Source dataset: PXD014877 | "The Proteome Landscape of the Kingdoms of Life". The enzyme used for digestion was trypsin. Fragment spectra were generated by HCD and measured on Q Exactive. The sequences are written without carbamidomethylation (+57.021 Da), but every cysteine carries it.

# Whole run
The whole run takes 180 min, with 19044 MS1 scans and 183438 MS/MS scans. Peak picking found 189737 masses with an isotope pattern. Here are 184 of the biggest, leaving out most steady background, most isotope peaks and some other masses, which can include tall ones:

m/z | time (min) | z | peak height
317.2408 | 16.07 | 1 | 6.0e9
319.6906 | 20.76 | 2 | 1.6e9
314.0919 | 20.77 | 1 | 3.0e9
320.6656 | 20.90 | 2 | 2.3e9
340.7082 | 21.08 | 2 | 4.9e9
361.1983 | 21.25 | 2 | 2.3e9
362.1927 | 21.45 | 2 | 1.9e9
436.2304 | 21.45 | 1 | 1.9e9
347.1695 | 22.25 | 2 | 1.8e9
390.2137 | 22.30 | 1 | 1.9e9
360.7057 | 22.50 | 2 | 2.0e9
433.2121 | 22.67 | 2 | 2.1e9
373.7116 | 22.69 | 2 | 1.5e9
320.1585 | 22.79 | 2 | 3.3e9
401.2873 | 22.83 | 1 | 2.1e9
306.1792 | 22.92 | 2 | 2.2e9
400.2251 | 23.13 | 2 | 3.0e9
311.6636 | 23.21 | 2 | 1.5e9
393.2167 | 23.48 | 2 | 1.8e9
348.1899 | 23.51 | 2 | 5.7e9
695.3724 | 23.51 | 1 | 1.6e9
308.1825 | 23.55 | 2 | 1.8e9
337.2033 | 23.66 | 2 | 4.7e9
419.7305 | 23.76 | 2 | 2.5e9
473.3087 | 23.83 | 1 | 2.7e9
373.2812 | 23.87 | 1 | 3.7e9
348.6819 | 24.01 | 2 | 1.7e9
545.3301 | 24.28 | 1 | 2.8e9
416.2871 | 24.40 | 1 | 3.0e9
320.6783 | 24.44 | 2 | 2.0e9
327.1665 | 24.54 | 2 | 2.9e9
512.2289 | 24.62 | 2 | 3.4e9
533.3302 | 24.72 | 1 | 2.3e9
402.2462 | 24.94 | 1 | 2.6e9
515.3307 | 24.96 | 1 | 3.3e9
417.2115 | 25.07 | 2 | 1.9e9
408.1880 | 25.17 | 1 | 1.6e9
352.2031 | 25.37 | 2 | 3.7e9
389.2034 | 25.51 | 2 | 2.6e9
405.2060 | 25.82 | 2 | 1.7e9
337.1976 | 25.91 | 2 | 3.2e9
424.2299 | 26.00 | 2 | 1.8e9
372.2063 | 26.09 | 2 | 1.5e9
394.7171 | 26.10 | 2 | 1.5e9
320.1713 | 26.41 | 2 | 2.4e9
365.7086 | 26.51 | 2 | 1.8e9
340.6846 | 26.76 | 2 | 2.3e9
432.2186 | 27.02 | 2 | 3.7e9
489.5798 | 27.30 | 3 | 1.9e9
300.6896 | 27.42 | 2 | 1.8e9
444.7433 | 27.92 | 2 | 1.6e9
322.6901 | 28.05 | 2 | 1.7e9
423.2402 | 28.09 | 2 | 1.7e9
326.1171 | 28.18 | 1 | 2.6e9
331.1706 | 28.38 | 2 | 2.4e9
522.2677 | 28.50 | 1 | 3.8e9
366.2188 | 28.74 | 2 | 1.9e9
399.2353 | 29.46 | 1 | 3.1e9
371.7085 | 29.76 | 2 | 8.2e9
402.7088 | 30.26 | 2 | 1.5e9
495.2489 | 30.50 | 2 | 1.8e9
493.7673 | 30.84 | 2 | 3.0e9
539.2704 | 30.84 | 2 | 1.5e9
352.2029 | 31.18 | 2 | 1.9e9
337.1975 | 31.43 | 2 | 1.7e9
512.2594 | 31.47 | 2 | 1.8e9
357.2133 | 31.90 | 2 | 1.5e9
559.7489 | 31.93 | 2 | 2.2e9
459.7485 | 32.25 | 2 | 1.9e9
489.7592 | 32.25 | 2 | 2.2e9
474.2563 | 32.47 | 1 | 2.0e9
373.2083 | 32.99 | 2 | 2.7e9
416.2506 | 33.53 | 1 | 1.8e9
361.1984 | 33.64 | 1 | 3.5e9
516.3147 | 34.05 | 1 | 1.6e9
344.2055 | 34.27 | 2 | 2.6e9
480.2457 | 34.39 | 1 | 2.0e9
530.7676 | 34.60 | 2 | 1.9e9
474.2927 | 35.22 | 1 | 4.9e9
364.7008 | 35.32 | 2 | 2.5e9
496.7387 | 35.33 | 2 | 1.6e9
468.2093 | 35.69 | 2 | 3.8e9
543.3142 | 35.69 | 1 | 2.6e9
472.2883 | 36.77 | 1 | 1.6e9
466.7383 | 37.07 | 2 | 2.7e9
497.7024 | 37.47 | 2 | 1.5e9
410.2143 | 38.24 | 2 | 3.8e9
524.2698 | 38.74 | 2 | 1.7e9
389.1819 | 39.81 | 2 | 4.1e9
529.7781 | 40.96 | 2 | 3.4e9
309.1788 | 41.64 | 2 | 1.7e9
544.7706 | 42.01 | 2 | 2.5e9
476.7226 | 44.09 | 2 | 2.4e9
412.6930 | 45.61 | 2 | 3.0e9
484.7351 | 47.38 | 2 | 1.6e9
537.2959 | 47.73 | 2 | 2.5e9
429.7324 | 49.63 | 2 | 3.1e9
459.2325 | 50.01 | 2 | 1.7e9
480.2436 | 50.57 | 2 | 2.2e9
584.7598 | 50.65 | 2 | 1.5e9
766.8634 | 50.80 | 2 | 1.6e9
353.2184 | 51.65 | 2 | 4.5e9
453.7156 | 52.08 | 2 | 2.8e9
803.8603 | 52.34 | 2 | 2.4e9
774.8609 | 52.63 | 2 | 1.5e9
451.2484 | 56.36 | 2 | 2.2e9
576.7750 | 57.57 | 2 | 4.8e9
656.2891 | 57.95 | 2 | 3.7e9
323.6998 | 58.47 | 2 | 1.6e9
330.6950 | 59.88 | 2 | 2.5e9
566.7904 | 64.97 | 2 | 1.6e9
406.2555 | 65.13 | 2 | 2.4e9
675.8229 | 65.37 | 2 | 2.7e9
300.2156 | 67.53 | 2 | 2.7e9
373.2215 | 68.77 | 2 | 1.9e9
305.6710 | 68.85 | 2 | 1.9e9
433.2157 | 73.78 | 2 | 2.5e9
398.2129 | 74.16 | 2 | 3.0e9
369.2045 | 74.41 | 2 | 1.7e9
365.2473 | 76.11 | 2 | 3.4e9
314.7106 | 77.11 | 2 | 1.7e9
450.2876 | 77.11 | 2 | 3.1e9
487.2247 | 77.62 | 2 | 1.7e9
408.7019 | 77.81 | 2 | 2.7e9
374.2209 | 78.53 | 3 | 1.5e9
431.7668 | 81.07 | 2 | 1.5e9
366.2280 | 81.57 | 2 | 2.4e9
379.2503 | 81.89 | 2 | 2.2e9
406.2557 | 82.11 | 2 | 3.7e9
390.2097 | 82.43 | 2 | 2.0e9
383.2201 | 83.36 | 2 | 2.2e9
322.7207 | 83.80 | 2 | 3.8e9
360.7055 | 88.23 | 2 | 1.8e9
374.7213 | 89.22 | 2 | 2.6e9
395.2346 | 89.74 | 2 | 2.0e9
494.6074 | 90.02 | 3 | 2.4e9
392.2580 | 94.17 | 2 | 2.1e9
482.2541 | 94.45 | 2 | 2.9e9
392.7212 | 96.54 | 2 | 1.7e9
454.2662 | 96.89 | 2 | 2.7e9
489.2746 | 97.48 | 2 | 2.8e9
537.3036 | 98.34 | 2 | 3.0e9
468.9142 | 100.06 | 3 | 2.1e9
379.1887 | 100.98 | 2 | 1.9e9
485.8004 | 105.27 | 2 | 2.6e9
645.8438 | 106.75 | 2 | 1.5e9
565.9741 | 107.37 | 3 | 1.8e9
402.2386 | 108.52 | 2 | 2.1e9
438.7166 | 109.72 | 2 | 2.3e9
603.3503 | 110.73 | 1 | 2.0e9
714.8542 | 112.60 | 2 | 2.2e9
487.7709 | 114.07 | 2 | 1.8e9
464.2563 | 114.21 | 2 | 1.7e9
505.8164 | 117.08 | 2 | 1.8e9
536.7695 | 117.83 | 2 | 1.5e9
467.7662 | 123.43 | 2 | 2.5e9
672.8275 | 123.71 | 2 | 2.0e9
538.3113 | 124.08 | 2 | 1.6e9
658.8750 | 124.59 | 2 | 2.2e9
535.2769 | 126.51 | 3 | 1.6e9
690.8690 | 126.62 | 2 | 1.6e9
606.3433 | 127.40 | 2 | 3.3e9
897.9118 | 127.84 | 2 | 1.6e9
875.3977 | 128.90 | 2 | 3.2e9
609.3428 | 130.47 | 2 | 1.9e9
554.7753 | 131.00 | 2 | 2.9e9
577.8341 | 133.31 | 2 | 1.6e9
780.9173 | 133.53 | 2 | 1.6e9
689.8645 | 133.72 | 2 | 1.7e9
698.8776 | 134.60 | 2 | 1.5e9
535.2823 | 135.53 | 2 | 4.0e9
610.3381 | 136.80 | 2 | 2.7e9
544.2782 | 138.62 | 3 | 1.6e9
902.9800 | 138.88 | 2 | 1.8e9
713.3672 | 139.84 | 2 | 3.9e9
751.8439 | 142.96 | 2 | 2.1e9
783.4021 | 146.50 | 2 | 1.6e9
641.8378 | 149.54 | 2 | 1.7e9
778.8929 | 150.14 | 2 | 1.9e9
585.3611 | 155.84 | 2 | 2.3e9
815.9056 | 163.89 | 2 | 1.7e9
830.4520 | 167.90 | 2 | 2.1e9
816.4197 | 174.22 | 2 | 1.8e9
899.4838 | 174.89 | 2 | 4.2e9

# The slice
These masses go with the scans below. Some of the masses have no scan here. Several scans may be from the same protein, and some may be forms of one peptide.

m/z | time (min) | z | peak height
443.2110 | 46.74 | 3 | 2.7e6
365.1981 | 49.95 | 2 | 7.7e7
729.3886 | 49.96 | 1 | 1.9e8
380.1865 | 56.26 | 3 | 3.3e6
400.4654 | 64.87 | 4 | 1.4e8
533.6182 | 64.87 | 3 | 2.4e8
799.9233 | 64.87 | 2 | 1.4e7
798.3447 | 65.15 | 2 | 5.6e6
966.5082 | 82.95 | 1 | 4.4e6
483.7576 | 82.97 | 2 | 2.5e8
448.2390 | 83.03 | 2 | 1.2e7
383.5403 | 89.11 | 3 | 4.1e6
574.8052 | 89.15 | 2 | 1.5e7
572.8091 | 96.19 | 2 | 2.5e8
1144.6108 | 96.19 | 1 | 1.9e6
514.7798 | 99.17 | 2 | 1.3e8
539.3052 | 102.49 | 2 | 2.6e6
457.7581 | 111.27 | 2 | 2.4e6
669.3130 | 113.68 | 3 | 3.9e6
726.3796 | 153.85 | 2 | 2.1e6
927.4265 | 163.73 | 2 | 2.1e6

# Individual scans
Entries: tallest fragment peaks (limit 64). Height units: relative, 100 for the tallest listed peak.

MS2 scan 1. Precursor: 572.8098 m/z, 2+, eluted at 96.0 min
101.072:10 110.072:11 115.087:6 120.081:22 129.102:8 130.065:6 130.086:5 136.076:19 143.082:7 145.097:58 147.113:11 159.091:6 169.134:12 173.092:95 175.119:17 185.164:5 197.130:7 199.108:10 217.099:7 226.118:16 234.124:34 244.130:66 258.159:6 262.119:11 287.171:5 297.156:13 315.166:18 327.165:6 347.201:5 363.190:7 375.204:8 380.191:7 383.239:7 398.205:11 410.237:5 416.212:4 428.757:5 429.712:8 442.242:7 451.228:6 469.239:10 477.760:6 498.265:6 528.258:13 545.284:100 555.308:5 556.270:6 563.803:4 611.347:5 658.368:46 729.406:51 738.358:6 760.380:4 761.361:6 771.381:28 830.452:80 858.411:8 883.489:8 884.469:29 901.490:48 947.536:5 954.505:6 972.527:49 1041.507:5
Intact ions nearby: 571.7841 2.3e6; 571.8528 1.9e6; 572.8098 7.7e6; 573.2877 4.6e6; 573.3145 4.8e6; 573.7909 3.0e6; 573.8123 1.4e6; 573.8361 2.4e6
Proposed peptide: TAAATALPSWR
ID confidence: almost certain
Assignments: y4 (545.284), b2 (173.092), y7 (830.452), b3 (244.130), a2 (145.097), y6 (729.406), y9 (972.527), y8 (901.490), y5 (658.368), y8-NH3 (884.469), b4 (315.166), y1 (175.119), b3-H2O (226.118), b4-H2O (297.156), y4-NH3 (528.258), b5-H2O (398.205), b6-H2O (469.239), y8-H2O^2 (442.242), int. AA (143.082), y9-H2O^2 (477.760), immonium W (159.091), int. AA-CO (115.087), a4 (287.171), b5 (416.212), prec-H2O^2 (563.803)
Likely also present: NFLCLDHVK [z=2] - y1 (147.113), b2 (262.119), b3 (375.204), y3 (383.239), y4 (498.265), y6 (771.381)

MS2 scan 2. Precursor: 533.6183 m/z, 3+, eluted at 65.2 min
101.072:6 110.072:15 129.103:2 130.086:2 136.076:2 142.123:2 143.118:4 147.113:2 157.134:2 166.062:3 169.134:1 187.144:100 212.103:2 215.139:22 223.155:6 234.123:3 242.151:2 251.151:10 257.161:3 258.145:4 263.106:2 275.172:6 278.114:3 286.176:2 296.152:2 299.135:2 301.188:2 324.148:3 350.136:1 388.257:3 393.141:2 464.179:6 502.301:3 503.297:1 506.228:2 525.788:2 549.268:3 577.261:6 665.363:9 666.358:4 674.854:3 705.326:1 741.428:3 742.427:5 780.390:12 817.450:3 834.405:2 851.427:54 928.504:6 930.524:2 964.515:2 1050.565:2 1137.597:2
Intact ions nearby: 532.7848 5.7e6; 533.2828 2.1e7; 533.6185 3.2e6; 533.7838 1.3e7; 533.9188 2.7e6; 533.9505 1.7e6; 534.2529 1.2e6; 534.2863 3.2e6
Proposed peptide: LHPNSPLAEHLQSR
ID confidence: about even
Assignments: immonium H (110.072), b2 (251.151), immonium Q (101.072), a2 (223.155), y12^2 (674.854), b5 (549.268), y9 (1050.565), y9^2 (525.788), y10 (1137.597), y4 (503.297)

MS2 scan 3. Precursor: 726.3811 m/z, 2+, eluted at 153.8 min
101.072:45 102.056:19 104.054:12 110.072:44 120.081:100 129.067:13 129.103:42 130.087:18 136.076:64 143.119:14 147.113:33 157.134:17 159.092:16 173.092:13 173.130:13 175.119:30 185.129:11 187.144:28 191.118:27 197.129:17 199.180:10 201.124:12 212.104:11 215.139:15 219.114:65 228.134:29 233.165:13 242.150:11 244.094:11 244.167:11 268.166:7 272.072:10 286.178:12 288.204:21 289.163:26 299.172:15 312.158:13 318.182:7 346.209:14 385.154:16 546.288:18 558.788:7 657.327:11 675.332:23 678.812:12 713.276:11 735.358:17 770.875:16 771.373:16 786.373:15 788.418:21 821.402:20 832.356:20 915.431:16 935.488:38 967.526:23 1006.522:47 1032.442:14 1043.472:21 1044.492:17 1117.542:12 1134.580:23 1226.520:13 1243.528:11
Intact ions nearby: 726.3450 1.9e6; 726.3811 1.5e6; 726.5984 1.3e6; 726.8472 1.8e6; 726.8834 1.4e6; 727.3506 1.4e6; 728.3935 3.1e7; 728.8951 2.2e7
Proposed peptide: FAVQAFLEAEAQK
ID confidence: almost certain
Assignments: immonium F (120.081), b2 (219.114), y9 (1006.522), immonium Q (101.072), y1-H2O (129.103), y8 (935.488), y1 (147.113), a2 (191.118), y10 (1134.580), y6 (675.332), y7 (788.418), immonium E (102.056), y1-NH3 (130.087), y5 (546.288), int. AVQ (299.172), y3 (346.209), y6-H2O (657.327), y10-H2O^2 (558.788), b3 (318.182)

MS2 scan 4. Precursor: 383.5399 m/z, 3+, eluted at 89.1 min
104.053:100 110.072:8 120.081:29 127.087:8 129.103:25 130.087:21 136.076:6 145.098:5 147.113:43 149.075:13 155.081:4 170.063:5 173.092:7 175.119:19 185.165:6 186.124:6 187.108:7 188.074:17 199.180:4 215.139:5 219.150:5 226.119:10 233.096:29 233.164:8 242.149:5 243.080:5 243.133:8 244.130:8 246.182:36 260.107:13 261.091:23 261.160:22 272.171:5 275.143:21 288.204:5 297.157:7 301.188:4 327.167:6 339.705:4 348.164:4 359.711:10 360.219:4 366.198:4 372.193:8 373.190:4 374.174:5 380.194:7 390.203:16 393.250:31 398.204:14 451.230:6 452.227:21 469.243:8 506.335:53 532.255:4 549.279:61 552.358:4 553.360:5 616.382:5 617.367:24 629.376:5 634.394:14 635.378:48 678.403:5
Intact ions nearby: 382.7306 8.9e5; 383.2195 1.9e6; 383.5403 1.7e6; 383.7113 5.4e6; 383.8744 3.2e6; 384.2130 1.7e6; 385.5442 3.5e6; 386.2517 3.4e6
Against scan 1, this peptide measures about 3.99 Da heavier. The peaks in common include scan 1's b2, b3 and y1. Moved by the same mass: that scan's y4 to 549.279.
Proposed peptide: TAAATALPSW[+3.9949]R
ID confidence: highly likely
Assignments: y4 (549.279), y4^2 (275.143), y3 (452.227), y1 (175.119), b5-H2O (398.204), b3-H2O (226.119), b3 (244.130), b6-H2O (469.243), b2 (173.092), b4-H2O (297.157), a2 (145.098), y2-NH3 (348.164), y4-NH3 (532.255), b2-H2O (155.081)

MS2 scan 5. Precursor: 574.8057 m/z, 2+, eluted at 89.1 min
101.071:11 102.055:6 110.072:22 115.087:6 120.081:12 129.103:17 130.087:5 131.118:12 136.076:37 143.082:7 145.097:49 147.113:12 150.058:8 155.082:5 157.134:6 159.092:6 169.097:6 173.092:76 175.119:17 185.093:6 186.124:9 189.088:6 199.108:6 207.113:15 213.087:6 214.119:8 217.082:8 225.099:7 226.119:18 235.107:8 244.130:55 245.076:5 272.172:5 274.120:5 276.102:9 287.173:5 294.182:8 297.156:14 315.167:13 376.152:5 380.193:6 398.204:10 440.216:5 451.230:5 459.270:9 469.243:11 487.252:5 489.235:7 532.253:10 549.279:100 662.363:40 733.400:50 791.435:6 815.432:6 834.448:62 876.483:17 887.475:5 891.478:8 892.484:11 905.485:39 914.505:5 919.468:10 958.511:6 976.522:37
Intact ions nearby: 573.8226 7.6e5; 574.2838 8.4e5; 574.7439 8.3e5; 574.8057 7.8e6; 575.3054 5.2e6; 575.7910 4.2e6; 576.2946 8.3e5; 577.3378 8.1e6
The same neutral mass as scan 4, in a different charge state and at about the same time. The peaks in common include scan 4's b2, b3, y1 and y4.
Proposed peptide: TAAATALPSW[+3.9949]R
ID confidence: highly likely
Assignments: y4 (549.279), b2 (173.092), y7 (834.448), b3 (244.130), y6 (733.400), a2 (145.097), y5 (662.363), y8 (905.485), y9 (976.522), b3-H2O (226.119), y1 (175.119), b4-H2O (297.156), b4 (315.167), b6-H2O (469.243), y4-NH3 (532.253), b5-H2O (398.204), int. AAA (214.119), int. AA (143.082), int. PS (185.093), immonium W (159.092), y9-H2O (958.511), int. AA-CO (115.087), y8-H2O (887.475), b2-H2O (155.082), a4 (287.173), b6 (487.252)

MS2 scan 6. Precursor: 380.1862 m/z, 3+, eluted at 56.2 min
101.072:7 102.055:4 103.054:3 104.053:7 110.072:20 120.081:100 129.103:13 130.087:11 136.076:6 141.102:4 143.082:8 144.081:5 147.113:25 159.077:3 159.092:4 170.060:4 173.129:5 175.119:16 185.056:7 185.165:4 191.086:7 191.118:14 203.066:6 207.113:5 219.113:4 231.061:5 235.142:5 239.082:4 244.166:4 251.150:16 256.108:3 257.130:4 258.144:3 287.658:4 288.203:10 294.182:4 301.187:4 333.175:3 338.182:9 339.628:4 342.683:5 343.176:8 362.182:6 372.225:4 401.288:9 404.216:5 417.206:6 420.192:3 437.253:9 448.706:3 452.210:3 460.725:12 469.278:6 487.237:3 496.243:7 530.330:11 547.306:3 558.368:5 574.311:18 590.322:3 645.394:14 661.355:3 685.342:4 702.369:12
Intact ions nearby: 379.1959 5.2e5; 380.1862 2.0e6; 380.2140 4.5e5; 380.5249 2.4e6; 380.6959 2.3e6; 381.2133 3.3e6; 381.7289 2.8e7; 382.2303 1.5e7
Proposed peptide: FASMQHVYR
ID confidence: almost certain
Assignments: immonium F (120.081), immonium H (110.072), y4 (574.311), y1 (175.119), a2 (191.118), y7^2 (460.725), y5 (702.369), y3 (437.253), y2 (338.182), y5-NH3^2 (343.176), y8^2 (496.243), immonium M (104.053), immonium Q (101.072), immonium Y (136.076), y6^2 (417.206), y4^2 (287.658), b2 (219.113), y5-NH3 (685.342), int. AS (159.077), y7-NH3^2 (452.210), y8-H2O^2 (487.237)

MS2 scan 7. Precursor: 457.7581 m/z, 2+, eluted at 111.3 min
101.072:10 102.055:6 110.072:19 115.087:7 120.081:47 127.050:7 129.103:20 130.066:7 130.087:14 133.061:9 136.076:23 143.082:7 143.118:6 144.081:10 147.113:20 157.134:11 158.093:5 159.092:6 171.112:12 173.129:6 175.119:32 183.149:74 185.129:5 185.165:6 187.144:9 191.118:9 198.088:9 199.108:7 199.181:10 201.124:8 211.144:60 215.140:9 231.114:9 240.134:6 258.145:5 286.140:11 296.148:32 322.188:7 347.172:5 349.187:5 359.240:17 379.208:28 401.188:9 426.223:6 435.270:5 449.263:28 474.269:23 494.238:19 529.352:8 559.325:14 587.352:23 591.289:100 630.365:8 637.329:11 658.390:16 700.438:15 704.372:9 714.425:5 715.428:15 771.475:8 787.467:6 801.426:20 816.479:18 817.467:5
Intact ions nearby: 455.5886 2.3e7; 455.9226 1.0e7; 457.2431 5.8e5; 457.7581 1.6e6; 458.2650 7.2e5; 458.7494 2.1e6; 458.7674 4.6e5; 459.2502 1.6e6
Proposed peptide: IPLPDGFR
ID confidence: almost certain
Assignments: y5 (591.289), a2 (183.149), b2 (211.144), immonium F (120.081), y5^2 (296.148), y1 (175.119), y3 (379.208), y7 (801.426), y4 (494.238), y6 (704.372), y2 (322.188), y1-NH3 (158.093)

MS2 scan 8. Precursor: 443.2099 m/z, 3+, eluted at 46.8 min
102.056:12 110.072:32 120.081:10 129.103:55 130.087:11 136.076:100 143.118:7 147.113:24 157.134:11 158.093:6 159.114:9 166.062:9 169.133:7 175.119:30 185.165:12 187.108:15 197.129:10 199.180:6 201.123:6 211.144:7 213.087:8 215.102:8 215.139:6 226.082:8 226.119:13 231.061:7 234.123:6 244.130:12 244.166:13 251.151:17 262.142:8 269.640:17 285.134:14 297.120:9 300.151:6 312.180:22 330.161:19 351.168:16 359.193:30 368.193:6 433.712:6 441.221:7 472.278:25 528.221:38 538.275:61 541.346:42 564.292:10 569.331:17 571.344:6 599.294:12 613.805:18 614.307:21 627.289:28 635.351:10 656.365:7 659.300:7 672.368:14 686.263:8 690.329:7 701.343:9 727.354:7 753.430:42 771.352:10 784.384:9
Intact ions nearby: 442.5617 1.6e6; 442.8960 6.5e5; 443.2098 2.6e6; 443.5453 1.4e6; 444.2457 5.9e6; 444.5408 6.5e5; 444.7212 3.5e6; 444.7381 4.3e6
Proposed peptide: HFQDVYPEHR
ID confidence: almost certain
Assignments: immonium Y (136.076), y4 (538.275), b4 (528.221), immonium H (110.072), y1 (175.119), b5 (627.289), y2 (312.180), y4^2 (269.640), y5^2 (351.168), b2 (285.134), a5 (599.294), immonium E (102.056), immonium F (120.081), y5 (701.343), y3 (441.221), y1-NH3 (158.093)

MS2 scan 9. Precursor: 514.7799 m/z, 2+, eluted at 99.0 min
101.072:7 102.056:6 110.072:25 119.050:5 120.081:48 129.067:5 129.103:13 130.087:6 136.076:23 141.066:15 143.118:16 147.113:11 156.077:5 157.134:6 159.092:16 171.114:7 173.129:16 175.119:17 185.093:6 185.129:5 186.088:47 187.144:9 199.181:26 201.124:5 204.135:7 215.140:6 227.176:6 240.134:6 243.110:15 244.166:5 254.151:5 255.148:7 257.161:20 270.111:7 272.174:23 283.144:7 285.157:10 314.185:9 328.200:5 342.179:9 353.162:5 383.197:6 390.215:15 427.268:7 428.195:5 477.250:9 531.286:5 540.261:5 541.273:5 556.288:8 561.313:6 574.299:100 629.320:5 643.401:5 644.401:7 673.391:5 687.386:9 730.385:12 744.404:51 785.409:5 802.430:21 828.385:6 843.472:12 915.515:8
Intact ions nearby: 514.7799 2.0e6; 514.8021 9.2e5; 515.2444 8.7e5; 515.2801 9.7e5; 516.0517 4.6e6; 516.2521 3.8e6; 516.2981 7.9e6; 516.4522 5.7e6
Proposed peptide: GGAVGIPSWGK
ID confidence: almost certain
Assignments: y5 (574.299), y7 (744.404), b3 (186.088), a4 (257.161), immonium W (159.092), y3 (390.215), y1-H2O (129.103), y8 (843.472), y1 (147.113), b4 (285.157), b5 (342.179), y6 (687.386), a5 (314.185), y4 (477.250), y5-H2O (556.288), y2 (204.135), y1-NH3 (130.087), int. PSWG (428.195)

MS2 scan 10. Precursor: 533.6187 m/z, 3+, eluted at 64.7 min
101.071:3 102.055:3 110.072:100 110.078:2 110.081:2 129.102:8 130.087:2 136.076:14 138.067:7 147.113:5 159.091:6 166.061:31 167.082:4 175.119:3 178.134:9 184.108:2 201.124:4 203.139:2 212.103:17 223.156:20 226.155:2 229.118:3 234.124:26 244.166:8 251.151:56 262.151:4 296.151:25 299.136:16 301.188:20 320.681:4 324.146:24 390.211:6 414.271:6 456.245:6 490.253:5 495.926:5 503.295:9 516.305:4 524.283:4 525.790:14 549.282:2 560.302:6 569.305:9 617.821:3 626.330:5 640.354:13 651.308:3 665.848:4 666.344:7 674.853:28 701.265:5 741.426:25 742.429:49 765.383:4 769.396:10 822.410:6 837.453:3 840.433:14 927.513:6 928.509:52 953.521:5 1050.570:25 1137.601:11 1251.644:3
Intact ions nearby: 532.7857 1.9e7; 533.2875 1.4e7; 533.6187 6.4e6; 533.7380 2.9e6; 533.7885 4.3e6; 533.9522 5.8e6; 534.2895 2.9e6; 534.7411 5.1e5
Proposed peptide: LHPNSPLAEHLQSR
ID confidence: almost certain
Assignments: immonium H (110.072), b2 (251.151), y12^2 (674.853), y9 (1050.570), a2 (223.156), int. PN (212.103), int. PNS (299.136), y9^2 (525.790), y7 (840.433), y5 (640.354), y10 (1137.601), y6 (769.396), y10^2 (569.305), y4 (503.295), y12-NH3^2 (666.344), y3 (390.211), y10-H2O^2 (560.302), y8 (953.521), y11^2 (626.330), y13^3 (495.926), y12-H2O^2 (665.848), y2 (262.151), y5^2 (320.681), y1 (175.119), y11 (1251.644), immonium E (102.055), immonium Q (101.071), int. PN-CO (184.108), b5 (549.282)

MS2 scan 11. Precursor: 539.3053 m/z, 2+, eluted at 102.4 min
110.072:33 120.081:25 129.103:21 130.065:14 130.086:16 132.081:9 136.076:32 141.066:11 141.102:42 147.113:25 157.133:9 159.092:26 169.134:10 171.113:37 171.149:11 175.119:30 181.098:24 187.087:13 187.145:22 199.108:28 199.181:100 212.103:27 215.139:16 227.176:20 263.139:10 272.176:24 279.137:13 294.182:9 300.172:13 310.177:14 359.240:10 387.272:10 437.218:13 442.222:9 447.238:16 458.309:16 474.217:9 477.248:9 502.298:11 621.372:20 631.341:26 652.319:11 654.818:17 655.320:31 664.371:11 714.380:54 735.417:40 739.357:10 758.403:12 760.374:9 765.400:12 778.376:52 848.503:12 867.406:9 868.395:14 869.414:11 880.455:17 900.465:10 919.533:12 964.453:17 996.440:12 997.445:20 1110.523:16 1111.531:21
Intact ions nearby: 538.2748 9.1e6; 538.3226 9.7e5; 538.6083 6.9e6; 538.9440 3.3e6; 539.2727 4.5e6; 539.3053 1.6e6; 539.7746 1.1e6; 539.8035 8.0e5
Proposed peptide: GTALNYVALR
ID confidence: almost certain
Assignments: y6 (735.417), immonium Y (136.076), y1 (175.119), b3-H2O (212.103), y5 (621.372), y4 (458.309), y7 (848.503), y8 (919.533), b2-H2O (141.066), y3 (359.240)

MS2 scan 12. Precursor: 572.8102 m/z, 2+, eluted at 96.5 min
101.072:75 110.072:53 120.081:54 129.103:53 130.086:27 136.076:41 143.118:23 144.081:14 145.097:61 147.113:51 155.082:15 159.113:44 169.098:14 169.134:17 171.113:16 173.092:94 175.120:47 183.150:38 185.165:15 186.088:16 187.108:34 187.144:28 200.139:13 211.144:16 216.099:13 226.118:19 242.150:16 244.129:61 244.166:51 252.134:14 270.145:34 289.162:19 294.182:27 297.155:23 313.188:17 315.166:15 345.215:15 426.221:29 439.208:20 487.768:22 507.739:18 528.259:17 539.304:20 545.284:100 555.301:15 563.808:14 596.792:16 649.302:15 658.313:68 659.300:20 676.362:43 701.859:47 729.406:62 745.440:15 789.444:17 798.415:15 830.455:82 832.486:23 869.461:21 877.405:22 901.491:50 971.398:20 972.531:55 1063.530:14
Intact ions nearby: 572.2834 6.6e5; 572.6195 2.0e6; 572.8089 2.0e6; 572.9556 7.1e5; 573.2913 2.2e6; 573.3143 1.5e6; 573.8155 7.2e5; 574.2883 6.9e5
Same precursor as scan 1. The peaks in common include that scan's b3, b4, y1, y4, y6, y7, y8 and y9.
Proposed peptide: TAAATALPSWR
ID confidence: almost certain
Assignments: y4 (545.284), b2 (173.092), y7 (830.455), y6 (729.406), b3 (244.129), a2 (145.097), y9 (972.531), y8 (901.491), y1 (175.120), b4-H2O (297.155), b3-H2O (226.118), y4-NH3 (528.259), b2-H2O (155.082), b4 (315.166), prec-H2O^2 (563.808)

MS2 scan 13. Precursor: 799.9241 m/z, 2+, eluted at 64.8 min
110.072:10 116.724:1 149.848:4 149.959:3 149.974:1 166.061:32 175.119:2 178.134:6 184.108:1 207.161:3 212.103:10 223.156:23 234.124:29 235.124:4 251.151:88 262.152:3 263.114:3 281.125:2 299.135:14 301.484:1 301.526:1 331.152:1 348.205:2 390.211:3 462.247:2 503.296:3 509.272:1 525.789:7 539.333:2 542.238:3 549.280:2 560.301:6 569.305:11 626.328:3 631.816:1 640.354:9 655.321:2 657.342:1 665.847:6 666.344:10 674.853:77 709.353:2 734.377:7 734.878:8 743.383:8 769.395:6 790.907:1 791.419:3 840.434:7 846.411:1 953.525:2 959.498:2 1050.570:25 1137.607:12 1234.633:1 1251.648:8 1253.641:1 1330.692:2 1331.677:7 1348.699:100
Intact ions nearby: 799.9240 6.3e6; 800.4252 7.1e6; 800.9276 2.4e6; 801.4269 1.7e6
The same neutral mass as scan 10, in a different charge state and at about the same time. Shared peaks include that scan's y8, y9, y9^2, y10, y10^2, y11, y11^2 and y12^2.
Proposed peptide: LHPNSPLAEHLQSR
ID confidence: almost certain
Assignments: y12 (1348.699), b2 (251.151), y12^2 (674.853), y9 (1050.570), a2 (223.156), int. PNS (299.135), y10 (1137.607), y10^2 (569.305), immonium H (110.072), int. PN (212.103), y12-NH3^2 (666.344), y5 (640.354), y13^2 (743.383), y13-H2O^2 iso1 (734.878), y11 (1251.648), y12-NH3 (1331.677), y13-H2O^2 (734.377), y9^2 (525.789), y7 (840.434), y6 (769.395), y10-H2O^2 (560.301), y12-H2O^2 (665.847), y11^2 (626.328), y4 (503.296), y3 (390.211), prec-NH3^2 (791.419), y2 (262.152), y1 (175.119), b5 (549.280), y8 (953.525), b9 (959.498), int. PNS-H2O (281.125), b3 (348.205), y12-H2O (1330.692), b4 (462.247), int. PN-CO (184.108), int. PNSPL (509.272)

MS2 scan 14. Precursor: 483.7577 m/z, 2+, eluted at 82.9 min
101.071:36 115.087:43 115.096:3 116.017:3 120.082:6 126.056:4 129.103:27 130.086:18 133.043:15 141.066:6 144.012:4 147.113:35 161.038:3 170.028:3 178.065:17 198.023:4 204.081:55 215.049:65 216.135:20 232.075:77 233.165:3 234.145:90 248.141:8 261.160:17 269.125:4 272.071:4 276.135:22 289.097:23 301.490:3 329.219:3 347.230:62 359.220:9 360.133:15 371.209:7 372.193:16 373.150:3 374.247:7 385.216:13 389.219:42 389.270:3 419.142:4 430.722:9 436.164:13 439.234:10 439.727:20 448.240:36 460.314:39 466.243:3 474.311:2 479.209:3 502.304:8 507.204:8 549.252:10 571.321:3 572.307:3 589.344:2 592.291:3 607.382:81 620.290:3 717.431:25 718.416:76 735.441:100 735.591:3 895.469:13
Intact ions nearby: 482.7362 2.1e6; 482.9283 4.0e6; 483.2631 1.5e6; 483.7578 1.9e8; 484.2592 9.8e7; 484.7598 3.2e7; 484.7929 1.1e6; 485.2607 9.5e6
Proposed peptide: ACQFLLSK
ID confidence: almost certain
Assignments: y6 (735.441), y2 (234.145), y5 (607.382), b2 (232.075), y6-NH3 (718.416), y3 (347.230), a2 (204.081), int. QFL (389.219), y4 (460.314), y7^2 (448.240), immonium Q (101.071), y1 (147.113), y1-H2O (129.103), y6-H2O (717.431), int. CQ (289.097), int. QF (276.135), y2-H2O (216.135), y7-NH3^2 (439.727), y1-NH3 (130.086), int. FL (261.160), b3 (360.133), immonium C(cam) (133.043), y7 (895.469), int. CQF (436.164), y7-H2O^2 (439.234), int. CQFL (549.252), y6-H2O^2 (359.220), int. QFLL (502.304), b4 (507.204), int. QF-CO (248.141), int. FLL (374.247), immonium F (120.082), a4 (479.209), int. FL-CO (233.165), a5 (592.291), b5 (620.290), y3-H2O (329.219)

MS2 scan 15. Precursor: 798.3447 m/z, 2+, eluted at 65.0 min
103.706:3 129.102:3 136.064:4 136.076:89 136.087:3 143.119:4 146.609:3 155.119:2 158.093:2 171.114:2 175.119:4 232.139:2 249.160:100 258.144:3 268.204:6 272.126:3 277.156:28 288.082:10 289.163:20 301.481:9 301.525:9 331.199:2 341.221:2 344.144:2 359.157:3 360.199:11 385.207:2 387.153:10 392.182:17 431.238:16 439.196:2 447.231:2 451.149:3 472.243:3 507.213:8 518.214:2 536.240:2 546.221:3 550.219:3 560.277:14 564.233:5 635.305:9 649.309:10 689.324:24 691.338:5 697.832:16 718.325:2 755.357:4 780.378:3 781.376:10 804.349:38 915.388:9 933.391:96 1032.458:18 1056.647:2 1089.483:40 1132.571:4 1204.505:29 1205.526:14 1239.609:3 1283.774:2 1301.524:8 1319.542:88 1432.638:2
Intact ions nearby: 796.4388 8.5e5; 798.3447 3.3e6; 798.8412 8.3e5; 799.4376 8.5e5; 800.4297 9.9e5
Proposed peptide: YLDDGVEDEEAAGGR
ID confidence: almost certain
Assignments: a2 (249.160), y9 (933.391), immonium Y (136.076), y13 (1319.542), y11 (1089.483), y8 (804.349), y12 (1204.505), b2 (277.156), y7 (689.324), y3 (289.163), y10 (1032.458), b3 (392.182), y5 (431.238), y6 (560.277), y4 (360.199), int. DDG (288.082), int. DDGV (387.153), y9-H2O (915.388), b4 (507.213), y13-H2O (1301.524), b5 (564.233), y1 (175.119), b5-H2O (546.221), int. DGV (272.126), y11-H2O^2 (536.240), y1-NH3 (158.093), y14 (1432.638), int. LDD (344.144), y2 (232.139)

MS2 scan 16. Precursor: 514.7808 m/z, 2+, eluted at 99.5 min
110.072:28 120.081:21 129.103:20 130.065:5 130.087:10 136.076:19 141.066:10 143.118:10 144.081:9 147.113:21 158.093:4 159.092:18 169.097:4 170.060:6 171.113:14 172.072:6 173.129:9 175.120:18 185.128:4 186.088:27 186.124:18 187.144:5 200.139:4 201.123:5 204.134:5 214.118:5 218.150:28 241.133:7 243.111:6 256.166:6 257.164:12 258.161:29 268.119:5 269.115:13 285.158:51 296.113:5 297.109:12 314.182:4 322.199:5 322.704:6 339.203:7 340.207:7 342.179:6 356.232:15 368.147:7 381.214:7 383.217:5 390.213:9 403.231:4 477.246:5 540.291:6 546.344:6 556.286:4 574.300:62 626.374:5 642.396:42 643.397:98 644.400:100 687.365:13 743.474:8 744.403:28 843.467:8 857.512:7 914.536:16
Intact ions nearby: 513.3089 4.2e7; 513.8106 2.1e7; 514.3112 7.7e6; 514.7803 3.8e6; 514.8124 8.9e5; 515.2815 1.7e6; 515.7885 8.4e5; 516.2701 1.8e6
Same precursor as scan 9. Shared peaks include that scan's b5, y1, y2, y3, y4, y5, y7 and y8.
Proposed peptide: GGAVGIPSWGK
ID confidence: almost certain
Assignments: y5 (574.300), b4 (285.158), y7 (744.403), b3 (186.088), y1 (147.113), y1-H2O (129.103), immonium W (159.092), y2-H2O (186.124), a4 (257.164), y1-NH3 (130.087), y3 (390.213), y8 (843.467), b5 (342.179), y2 (204.134), y4 (477.246), a5 (314.182), y5-H2O (556.286), a3 (158.093)

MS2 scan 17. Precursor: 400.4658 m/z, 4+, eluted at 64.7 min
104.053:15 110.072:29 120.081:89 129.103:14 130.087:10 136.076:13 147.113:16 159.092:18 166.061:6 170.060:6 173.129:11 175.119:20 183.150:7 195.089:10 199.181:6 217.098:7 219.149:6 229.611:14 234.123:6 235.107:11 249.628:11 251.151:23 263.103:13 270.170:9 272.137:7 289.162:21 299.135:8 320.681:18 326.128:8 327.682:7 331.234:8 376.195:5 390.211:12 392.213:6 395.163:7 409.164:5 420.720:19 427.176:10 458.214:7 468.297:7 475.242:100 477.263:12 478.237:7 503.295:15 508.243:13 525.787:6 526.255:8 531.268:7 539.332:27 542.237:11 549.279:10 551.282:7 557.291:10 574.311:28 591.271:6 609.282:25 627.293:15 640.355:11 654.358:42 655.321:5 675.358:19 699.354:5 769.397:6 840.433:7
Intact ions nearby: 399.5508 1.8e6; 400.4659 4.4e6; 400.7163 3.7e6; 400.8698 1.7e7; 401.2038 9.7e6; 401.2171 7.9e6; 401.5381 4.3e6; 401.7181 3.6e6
The same neutral mass as scan 10, in a different charge state and at about the same time. Shared peaks include scan 10's y1, y3, y4, y5, y5^2, y6, y7 and y9^2.
Proposed peptide: LHPNSPLAEHLQSR
ID confidence: almost certain
Assignments: immonium H (110.072), b2 (251.151), y1 (175.119), y7^2 (420.720), y5^2 (320.681), y4 (503.295), y8^2 (477.263), y3 (390.211), y5 (640.355), b5 (549.279), int. PNS (299.135), b5-H2O (531.268), y7 (840.433), y9^2 (525.787), y6 (769.397), y6-H2O^2 (376.195)

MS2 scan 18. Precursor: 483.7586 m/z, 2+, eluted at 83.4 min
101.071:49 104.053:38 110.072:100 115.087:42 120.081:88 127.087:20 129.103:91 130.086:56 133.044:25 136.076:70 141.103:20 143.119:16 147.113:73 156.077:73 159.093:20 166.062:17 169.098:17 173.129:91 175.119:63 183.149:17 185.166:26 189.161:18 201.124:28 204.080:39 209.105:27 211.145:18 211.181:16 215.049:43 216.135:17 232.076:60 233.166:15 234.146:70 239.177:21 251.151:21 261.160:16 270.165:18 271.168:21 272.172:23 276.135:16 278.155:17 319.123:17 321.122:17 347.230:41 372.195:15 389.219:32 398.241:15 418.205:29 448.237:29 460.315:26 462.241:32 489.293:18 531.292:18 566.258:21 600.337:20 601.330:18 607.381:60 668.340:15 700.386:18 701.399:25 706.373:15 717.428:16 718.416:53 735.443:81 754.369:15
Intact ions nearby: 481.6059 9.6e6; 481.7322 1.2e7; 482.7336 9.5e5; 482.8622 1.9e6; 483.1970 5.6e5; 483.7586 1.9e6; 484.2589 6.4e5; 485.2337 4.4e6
Same precursor as scan 14. Shared peaks include that scan's b2, y1, y2, y3, y4, y5, y6 and y7^2.
Proposed peptide: ACQFLLSK
ID confidence: almost certain
Assignments: y1-H2O (129.103), immonium F (120.081), y6 (735.443), y1 (147.113), y2 (234.146), b2 (232.076), y5 (607.381), y1-NH3 (130.086), y6-NH3 (718.416), immonium Q (101.071), y3 (347.230), a2 (204.080), int. QFL (389.219), y7^2 (448.237), y4 (460.315), immonium C(cam) (133.044), y2-H2O (216.135), y6-H2O (717.428)

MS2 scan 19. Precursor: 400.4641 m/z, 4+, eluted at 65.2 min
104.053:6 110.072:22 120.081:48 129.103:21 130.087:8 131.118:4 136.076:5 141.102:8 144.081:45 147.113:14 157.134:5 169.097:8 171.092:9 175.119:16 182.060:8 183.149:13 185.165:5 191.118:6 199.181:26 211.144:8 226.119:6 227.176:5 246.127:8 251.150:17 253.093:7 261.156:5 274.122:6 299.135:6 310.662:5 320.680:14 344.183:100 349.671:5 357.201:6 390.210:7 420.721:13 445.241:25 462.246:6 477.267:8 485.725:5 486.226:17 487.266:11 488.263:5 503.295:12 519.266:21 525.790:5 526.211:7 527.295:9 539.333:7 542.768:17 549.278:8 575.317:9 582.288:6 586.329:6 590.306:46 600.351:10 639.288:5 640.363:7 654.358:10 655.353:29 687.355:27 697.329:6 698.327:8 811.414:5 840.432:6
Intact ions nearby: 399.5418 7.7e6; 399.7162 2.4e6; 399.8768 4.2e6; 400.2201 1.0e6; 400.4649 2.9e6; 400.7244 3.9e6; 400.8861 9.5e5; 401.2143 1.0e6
The same neutral mass as scan 13, in a different charge state and at about the same time. Shared peaks include that scan's b2, b4, b5, y1, y3, y4, y7 and y9^2.
Proposed peptide: LHPNSPLAEHLQSR
ID confidence: almost certain
Assignments: immonium H (110.072), b2 (251.150), y1 (175.119), y5^2 (320.680), y7^2 (420.721), y4 (503.295), b5 (549.278), y8^2 (477.267), y3 (390.210), y7 (840.432), b4 (462.246), y9^2 (525.790)

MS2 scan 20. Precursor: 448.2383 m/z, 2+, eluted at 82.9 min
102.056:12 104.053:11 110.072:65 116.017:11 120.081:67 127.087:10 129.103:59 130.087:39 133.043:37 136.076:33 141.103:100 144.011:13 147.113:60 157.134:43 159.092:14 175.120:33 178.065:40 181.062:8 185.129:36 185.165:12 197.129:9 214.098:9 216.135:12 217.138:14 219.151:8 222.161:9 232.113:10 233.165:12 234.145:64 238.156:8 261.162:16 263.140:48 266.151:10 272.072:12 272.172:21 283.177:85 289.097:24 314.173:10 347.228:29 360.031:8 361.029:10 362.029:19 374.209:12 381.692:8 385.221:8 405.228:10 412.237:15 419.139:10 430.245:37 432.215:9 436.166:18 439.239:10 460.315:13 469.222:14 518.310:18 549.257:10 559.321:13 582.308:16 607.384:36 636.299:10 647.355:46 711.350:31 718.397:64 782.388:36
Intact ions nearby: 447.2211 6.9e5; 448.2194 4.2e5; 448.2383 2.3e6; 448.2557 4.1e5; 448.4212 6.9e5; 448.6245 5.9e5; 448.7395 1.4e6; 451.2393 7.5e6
Relative to scan 14, the neutral mass is about 71.04 Da lighter. Shared peaks include that scan's y1, y2, y3, y4 and y5. Shifted by that mass: that scan's b3 to 289.097 (b2 here), b4 to 436.166 (b3 here).
Proposed peptide: CQFLLSK
ID confidence: almost certain
Assignments: immonium F (120.081), y2 (234.145), y1 (147.113), y1-H2O (129.103), y1-NH3 (130.087), a1 (133.043), y5 (607.384), y3 (347.228), b2 (289.097), b3 (436.166), y4 (460.315), y2-H2O (216.135), b2-NH3 (272.072), prec-H2O^2 (439.239), b3-NH3 (419.139)

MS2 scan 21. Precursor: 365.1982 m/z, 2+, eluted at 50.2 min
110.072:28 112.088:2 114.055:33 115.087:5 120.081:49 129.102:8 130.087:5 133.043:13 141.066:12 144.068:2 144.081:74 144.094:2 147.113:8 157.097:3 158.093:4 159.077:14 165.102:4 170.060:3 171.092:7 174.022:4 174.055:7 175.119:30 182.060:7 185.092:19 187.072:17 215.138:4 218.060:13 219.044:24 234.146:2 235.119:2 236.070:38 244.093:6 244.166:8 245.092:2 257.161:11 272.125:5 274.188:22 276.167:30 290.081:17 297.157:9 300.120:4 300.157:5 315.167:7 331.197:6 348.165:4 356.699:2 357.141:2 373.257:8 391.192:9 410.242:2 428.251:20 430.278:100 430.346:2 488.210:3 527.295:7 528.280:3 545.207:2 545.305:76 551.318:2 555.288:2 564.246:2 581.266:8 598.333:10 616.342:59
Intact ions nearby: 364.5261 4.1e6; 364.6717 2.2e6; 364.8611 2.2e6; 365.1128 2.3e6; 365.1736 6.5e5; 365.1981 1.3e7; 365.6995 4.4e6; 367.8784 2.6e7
Proposed peptide: [+42.0106]-AADGVVR
ID confidence: almost certain
Assignments: y4 (430.278), y5 (545.305), y6 (616.342), b1 (114.055), y1 (175.119), y2 (274.188), b2 (185.092), int. AD (187.072), int. AD-CO (159.077), y2-NH3 (257.161), y6-H2O (598.333), y3 (373.257), y5-H2O (527.295), int. ADG (244.093), a3 (272.125), y1-NH3 (158.093), b3 (300.120), a2 (157.097), y5-NH3 (528.280), b4 (357.141), immonium R-NH3 (112.088)

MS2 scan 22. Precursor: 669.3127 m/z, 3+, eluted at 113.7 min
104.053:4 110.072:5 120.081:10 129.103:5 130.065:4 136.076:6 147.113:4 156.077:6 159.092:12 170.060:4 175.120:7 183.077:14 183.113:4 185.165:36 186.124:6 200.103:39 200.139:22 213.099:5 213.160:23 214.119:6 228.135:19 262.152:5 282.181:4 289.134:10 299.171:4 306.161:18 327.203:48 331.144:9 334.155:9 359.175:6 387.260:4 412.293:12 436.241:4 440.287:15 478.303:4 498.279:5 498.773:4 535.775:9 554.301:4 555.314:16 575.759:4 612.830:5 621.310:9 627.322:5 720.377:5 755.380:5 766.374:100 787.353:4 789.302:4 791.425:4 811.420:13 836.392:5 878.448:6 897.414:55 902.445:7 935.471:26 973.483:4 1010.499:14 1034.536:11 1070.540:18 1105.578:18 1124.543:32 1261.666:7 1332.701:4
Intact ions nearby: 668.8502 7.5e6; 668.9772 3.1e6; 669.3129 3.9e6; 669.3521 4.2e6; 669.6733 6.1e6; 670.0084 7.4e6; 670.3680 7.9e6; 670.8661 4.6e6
Proposed peptide: WFVDGENSPAFQEHVSR at M+1
ID confidence: almost certain
Assignments: a2 (306.161), y9 (1070.540), immonium W (159.092), immonium F (120.081), y9^2 (535.775), b2 (334.155), y1 (175.120), y7 (902.445), immonium H (110.072), y4 (498.279), y5 (627.322), y2 (262.152), y15^2 (836.392), y6 (755.380), y8 (973.483)

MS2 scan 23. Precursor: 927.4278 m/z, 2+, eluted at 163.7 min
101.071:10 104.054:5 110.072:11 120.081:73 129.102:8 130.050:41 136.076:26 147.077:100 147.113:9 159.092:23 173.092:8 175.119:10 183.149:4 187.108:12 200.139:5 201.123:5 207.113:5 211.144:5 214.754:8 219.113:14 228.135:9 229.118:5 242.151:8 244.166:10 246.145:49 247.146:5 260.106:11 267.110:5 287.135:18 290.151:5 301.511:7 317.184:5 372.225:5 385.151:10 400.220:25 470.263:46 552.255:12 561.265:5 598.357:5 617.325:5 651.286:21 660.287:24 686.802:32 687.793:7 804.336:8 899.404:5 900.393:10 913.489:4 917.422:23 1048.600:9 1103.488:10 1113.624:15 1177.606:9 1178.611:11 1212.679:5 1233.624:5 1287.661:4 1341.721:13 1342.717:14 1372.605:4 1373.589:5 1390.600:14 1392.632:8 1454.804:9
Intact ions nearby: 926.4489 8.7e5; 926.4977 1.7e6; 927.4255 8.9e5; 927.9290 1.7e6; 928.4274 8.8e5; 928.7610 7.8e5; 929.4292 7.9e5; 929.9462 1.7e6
Proposed peptide: MQGTNGSQLWDTAFAVQ
ID confidence: almost certain
Assignments: y1 (147.077), immonium F (120.081), y2 (246.145), y1-NH3 (130.050), b9 (917.422), immonium W (159.092), int. QGT (287.135), b13 (1390.600), int. AF (219.113), b2 (260.106), immonium Q (101.071), b9-NH3 (900.393), b10 (1103.488), y2-H2O (228.135), int. TA (173.092), b8 (804.336), int. QL (242.151), b13-NH3 (1373.589), y3 (317.184), immonium M (104.054), b9-H2O (899.404), y2-NH3 (229.118), int. AFA (290.151), b13-H2O (1372.605)

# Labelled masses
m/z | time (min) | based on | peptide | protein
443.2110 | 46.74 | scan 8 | HFQDVYPEHR | LSS
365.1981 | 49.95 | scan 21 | [+42.0106]-AADGVVR | LSS
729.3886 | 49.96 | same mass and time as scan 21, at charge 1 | [+42.0106]-AADGVVR | LSS
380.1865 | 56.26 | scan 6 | FASMQHVYR | LSS
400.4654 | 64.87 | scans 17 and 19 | LHPNSPLAEHLQSR | LSS
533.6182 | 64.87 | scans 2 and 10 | LHPNSPLAEHLQSR | LSS
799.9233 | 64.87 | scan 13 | LHPNSPLAEHLQSR | LSS
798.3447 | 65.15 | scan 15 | YLDDGVEDEEAAGGR | LSS
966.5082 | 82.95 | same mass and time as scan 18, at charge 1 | ACQFLLSK | LSS
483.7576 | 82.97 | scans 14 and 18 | ACQFLLSK | LSS
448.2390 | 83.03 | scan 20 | CQFLLSK | LSS
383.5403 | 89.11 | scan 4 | TAAATALPSW[+3.9949]R | LSS
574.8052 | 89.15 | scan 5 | TAAATALPSW[+3.9949]R | LSS
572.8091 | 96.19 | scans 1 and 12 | TAAATALPSWR | LSS
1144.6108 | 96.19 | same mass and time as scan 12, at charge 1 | TAAATALPSWR | LSS
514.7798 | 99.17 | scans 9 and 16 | GGAVGIPSWGK | LSS
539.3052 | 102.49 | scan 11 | GTALNYVALR | LSS
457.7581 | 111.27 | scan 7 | IPLPDGFR | LSS
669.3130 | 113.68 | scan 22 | WFVDGENSPAFQEHVSR at M+1 | LSS
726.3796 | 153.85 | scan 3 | FAVQAFLEAEAQK | LSS
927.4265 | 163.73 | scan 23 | MQGTNGSQLWDTAFAVQ | LSS

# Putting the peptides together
- Scans 1, 3, 4, 5, 6, 7, 8, 9, 10, 11, 12, 13, 14, 15, 16, 17, 18, 19, 20, 21, 22 and 23: 14 peptides of Terpene cyclase/mutase family member (LSS, A0A8V0YMK4). These scans cover residues 2-8, 16-26, 38-52, 124-131, 160-169, 191-201, 395-411, 425-450, 590-599, 643-651, 662-669 and 769-782 of its 797 residues. Scan 2 may belong here too.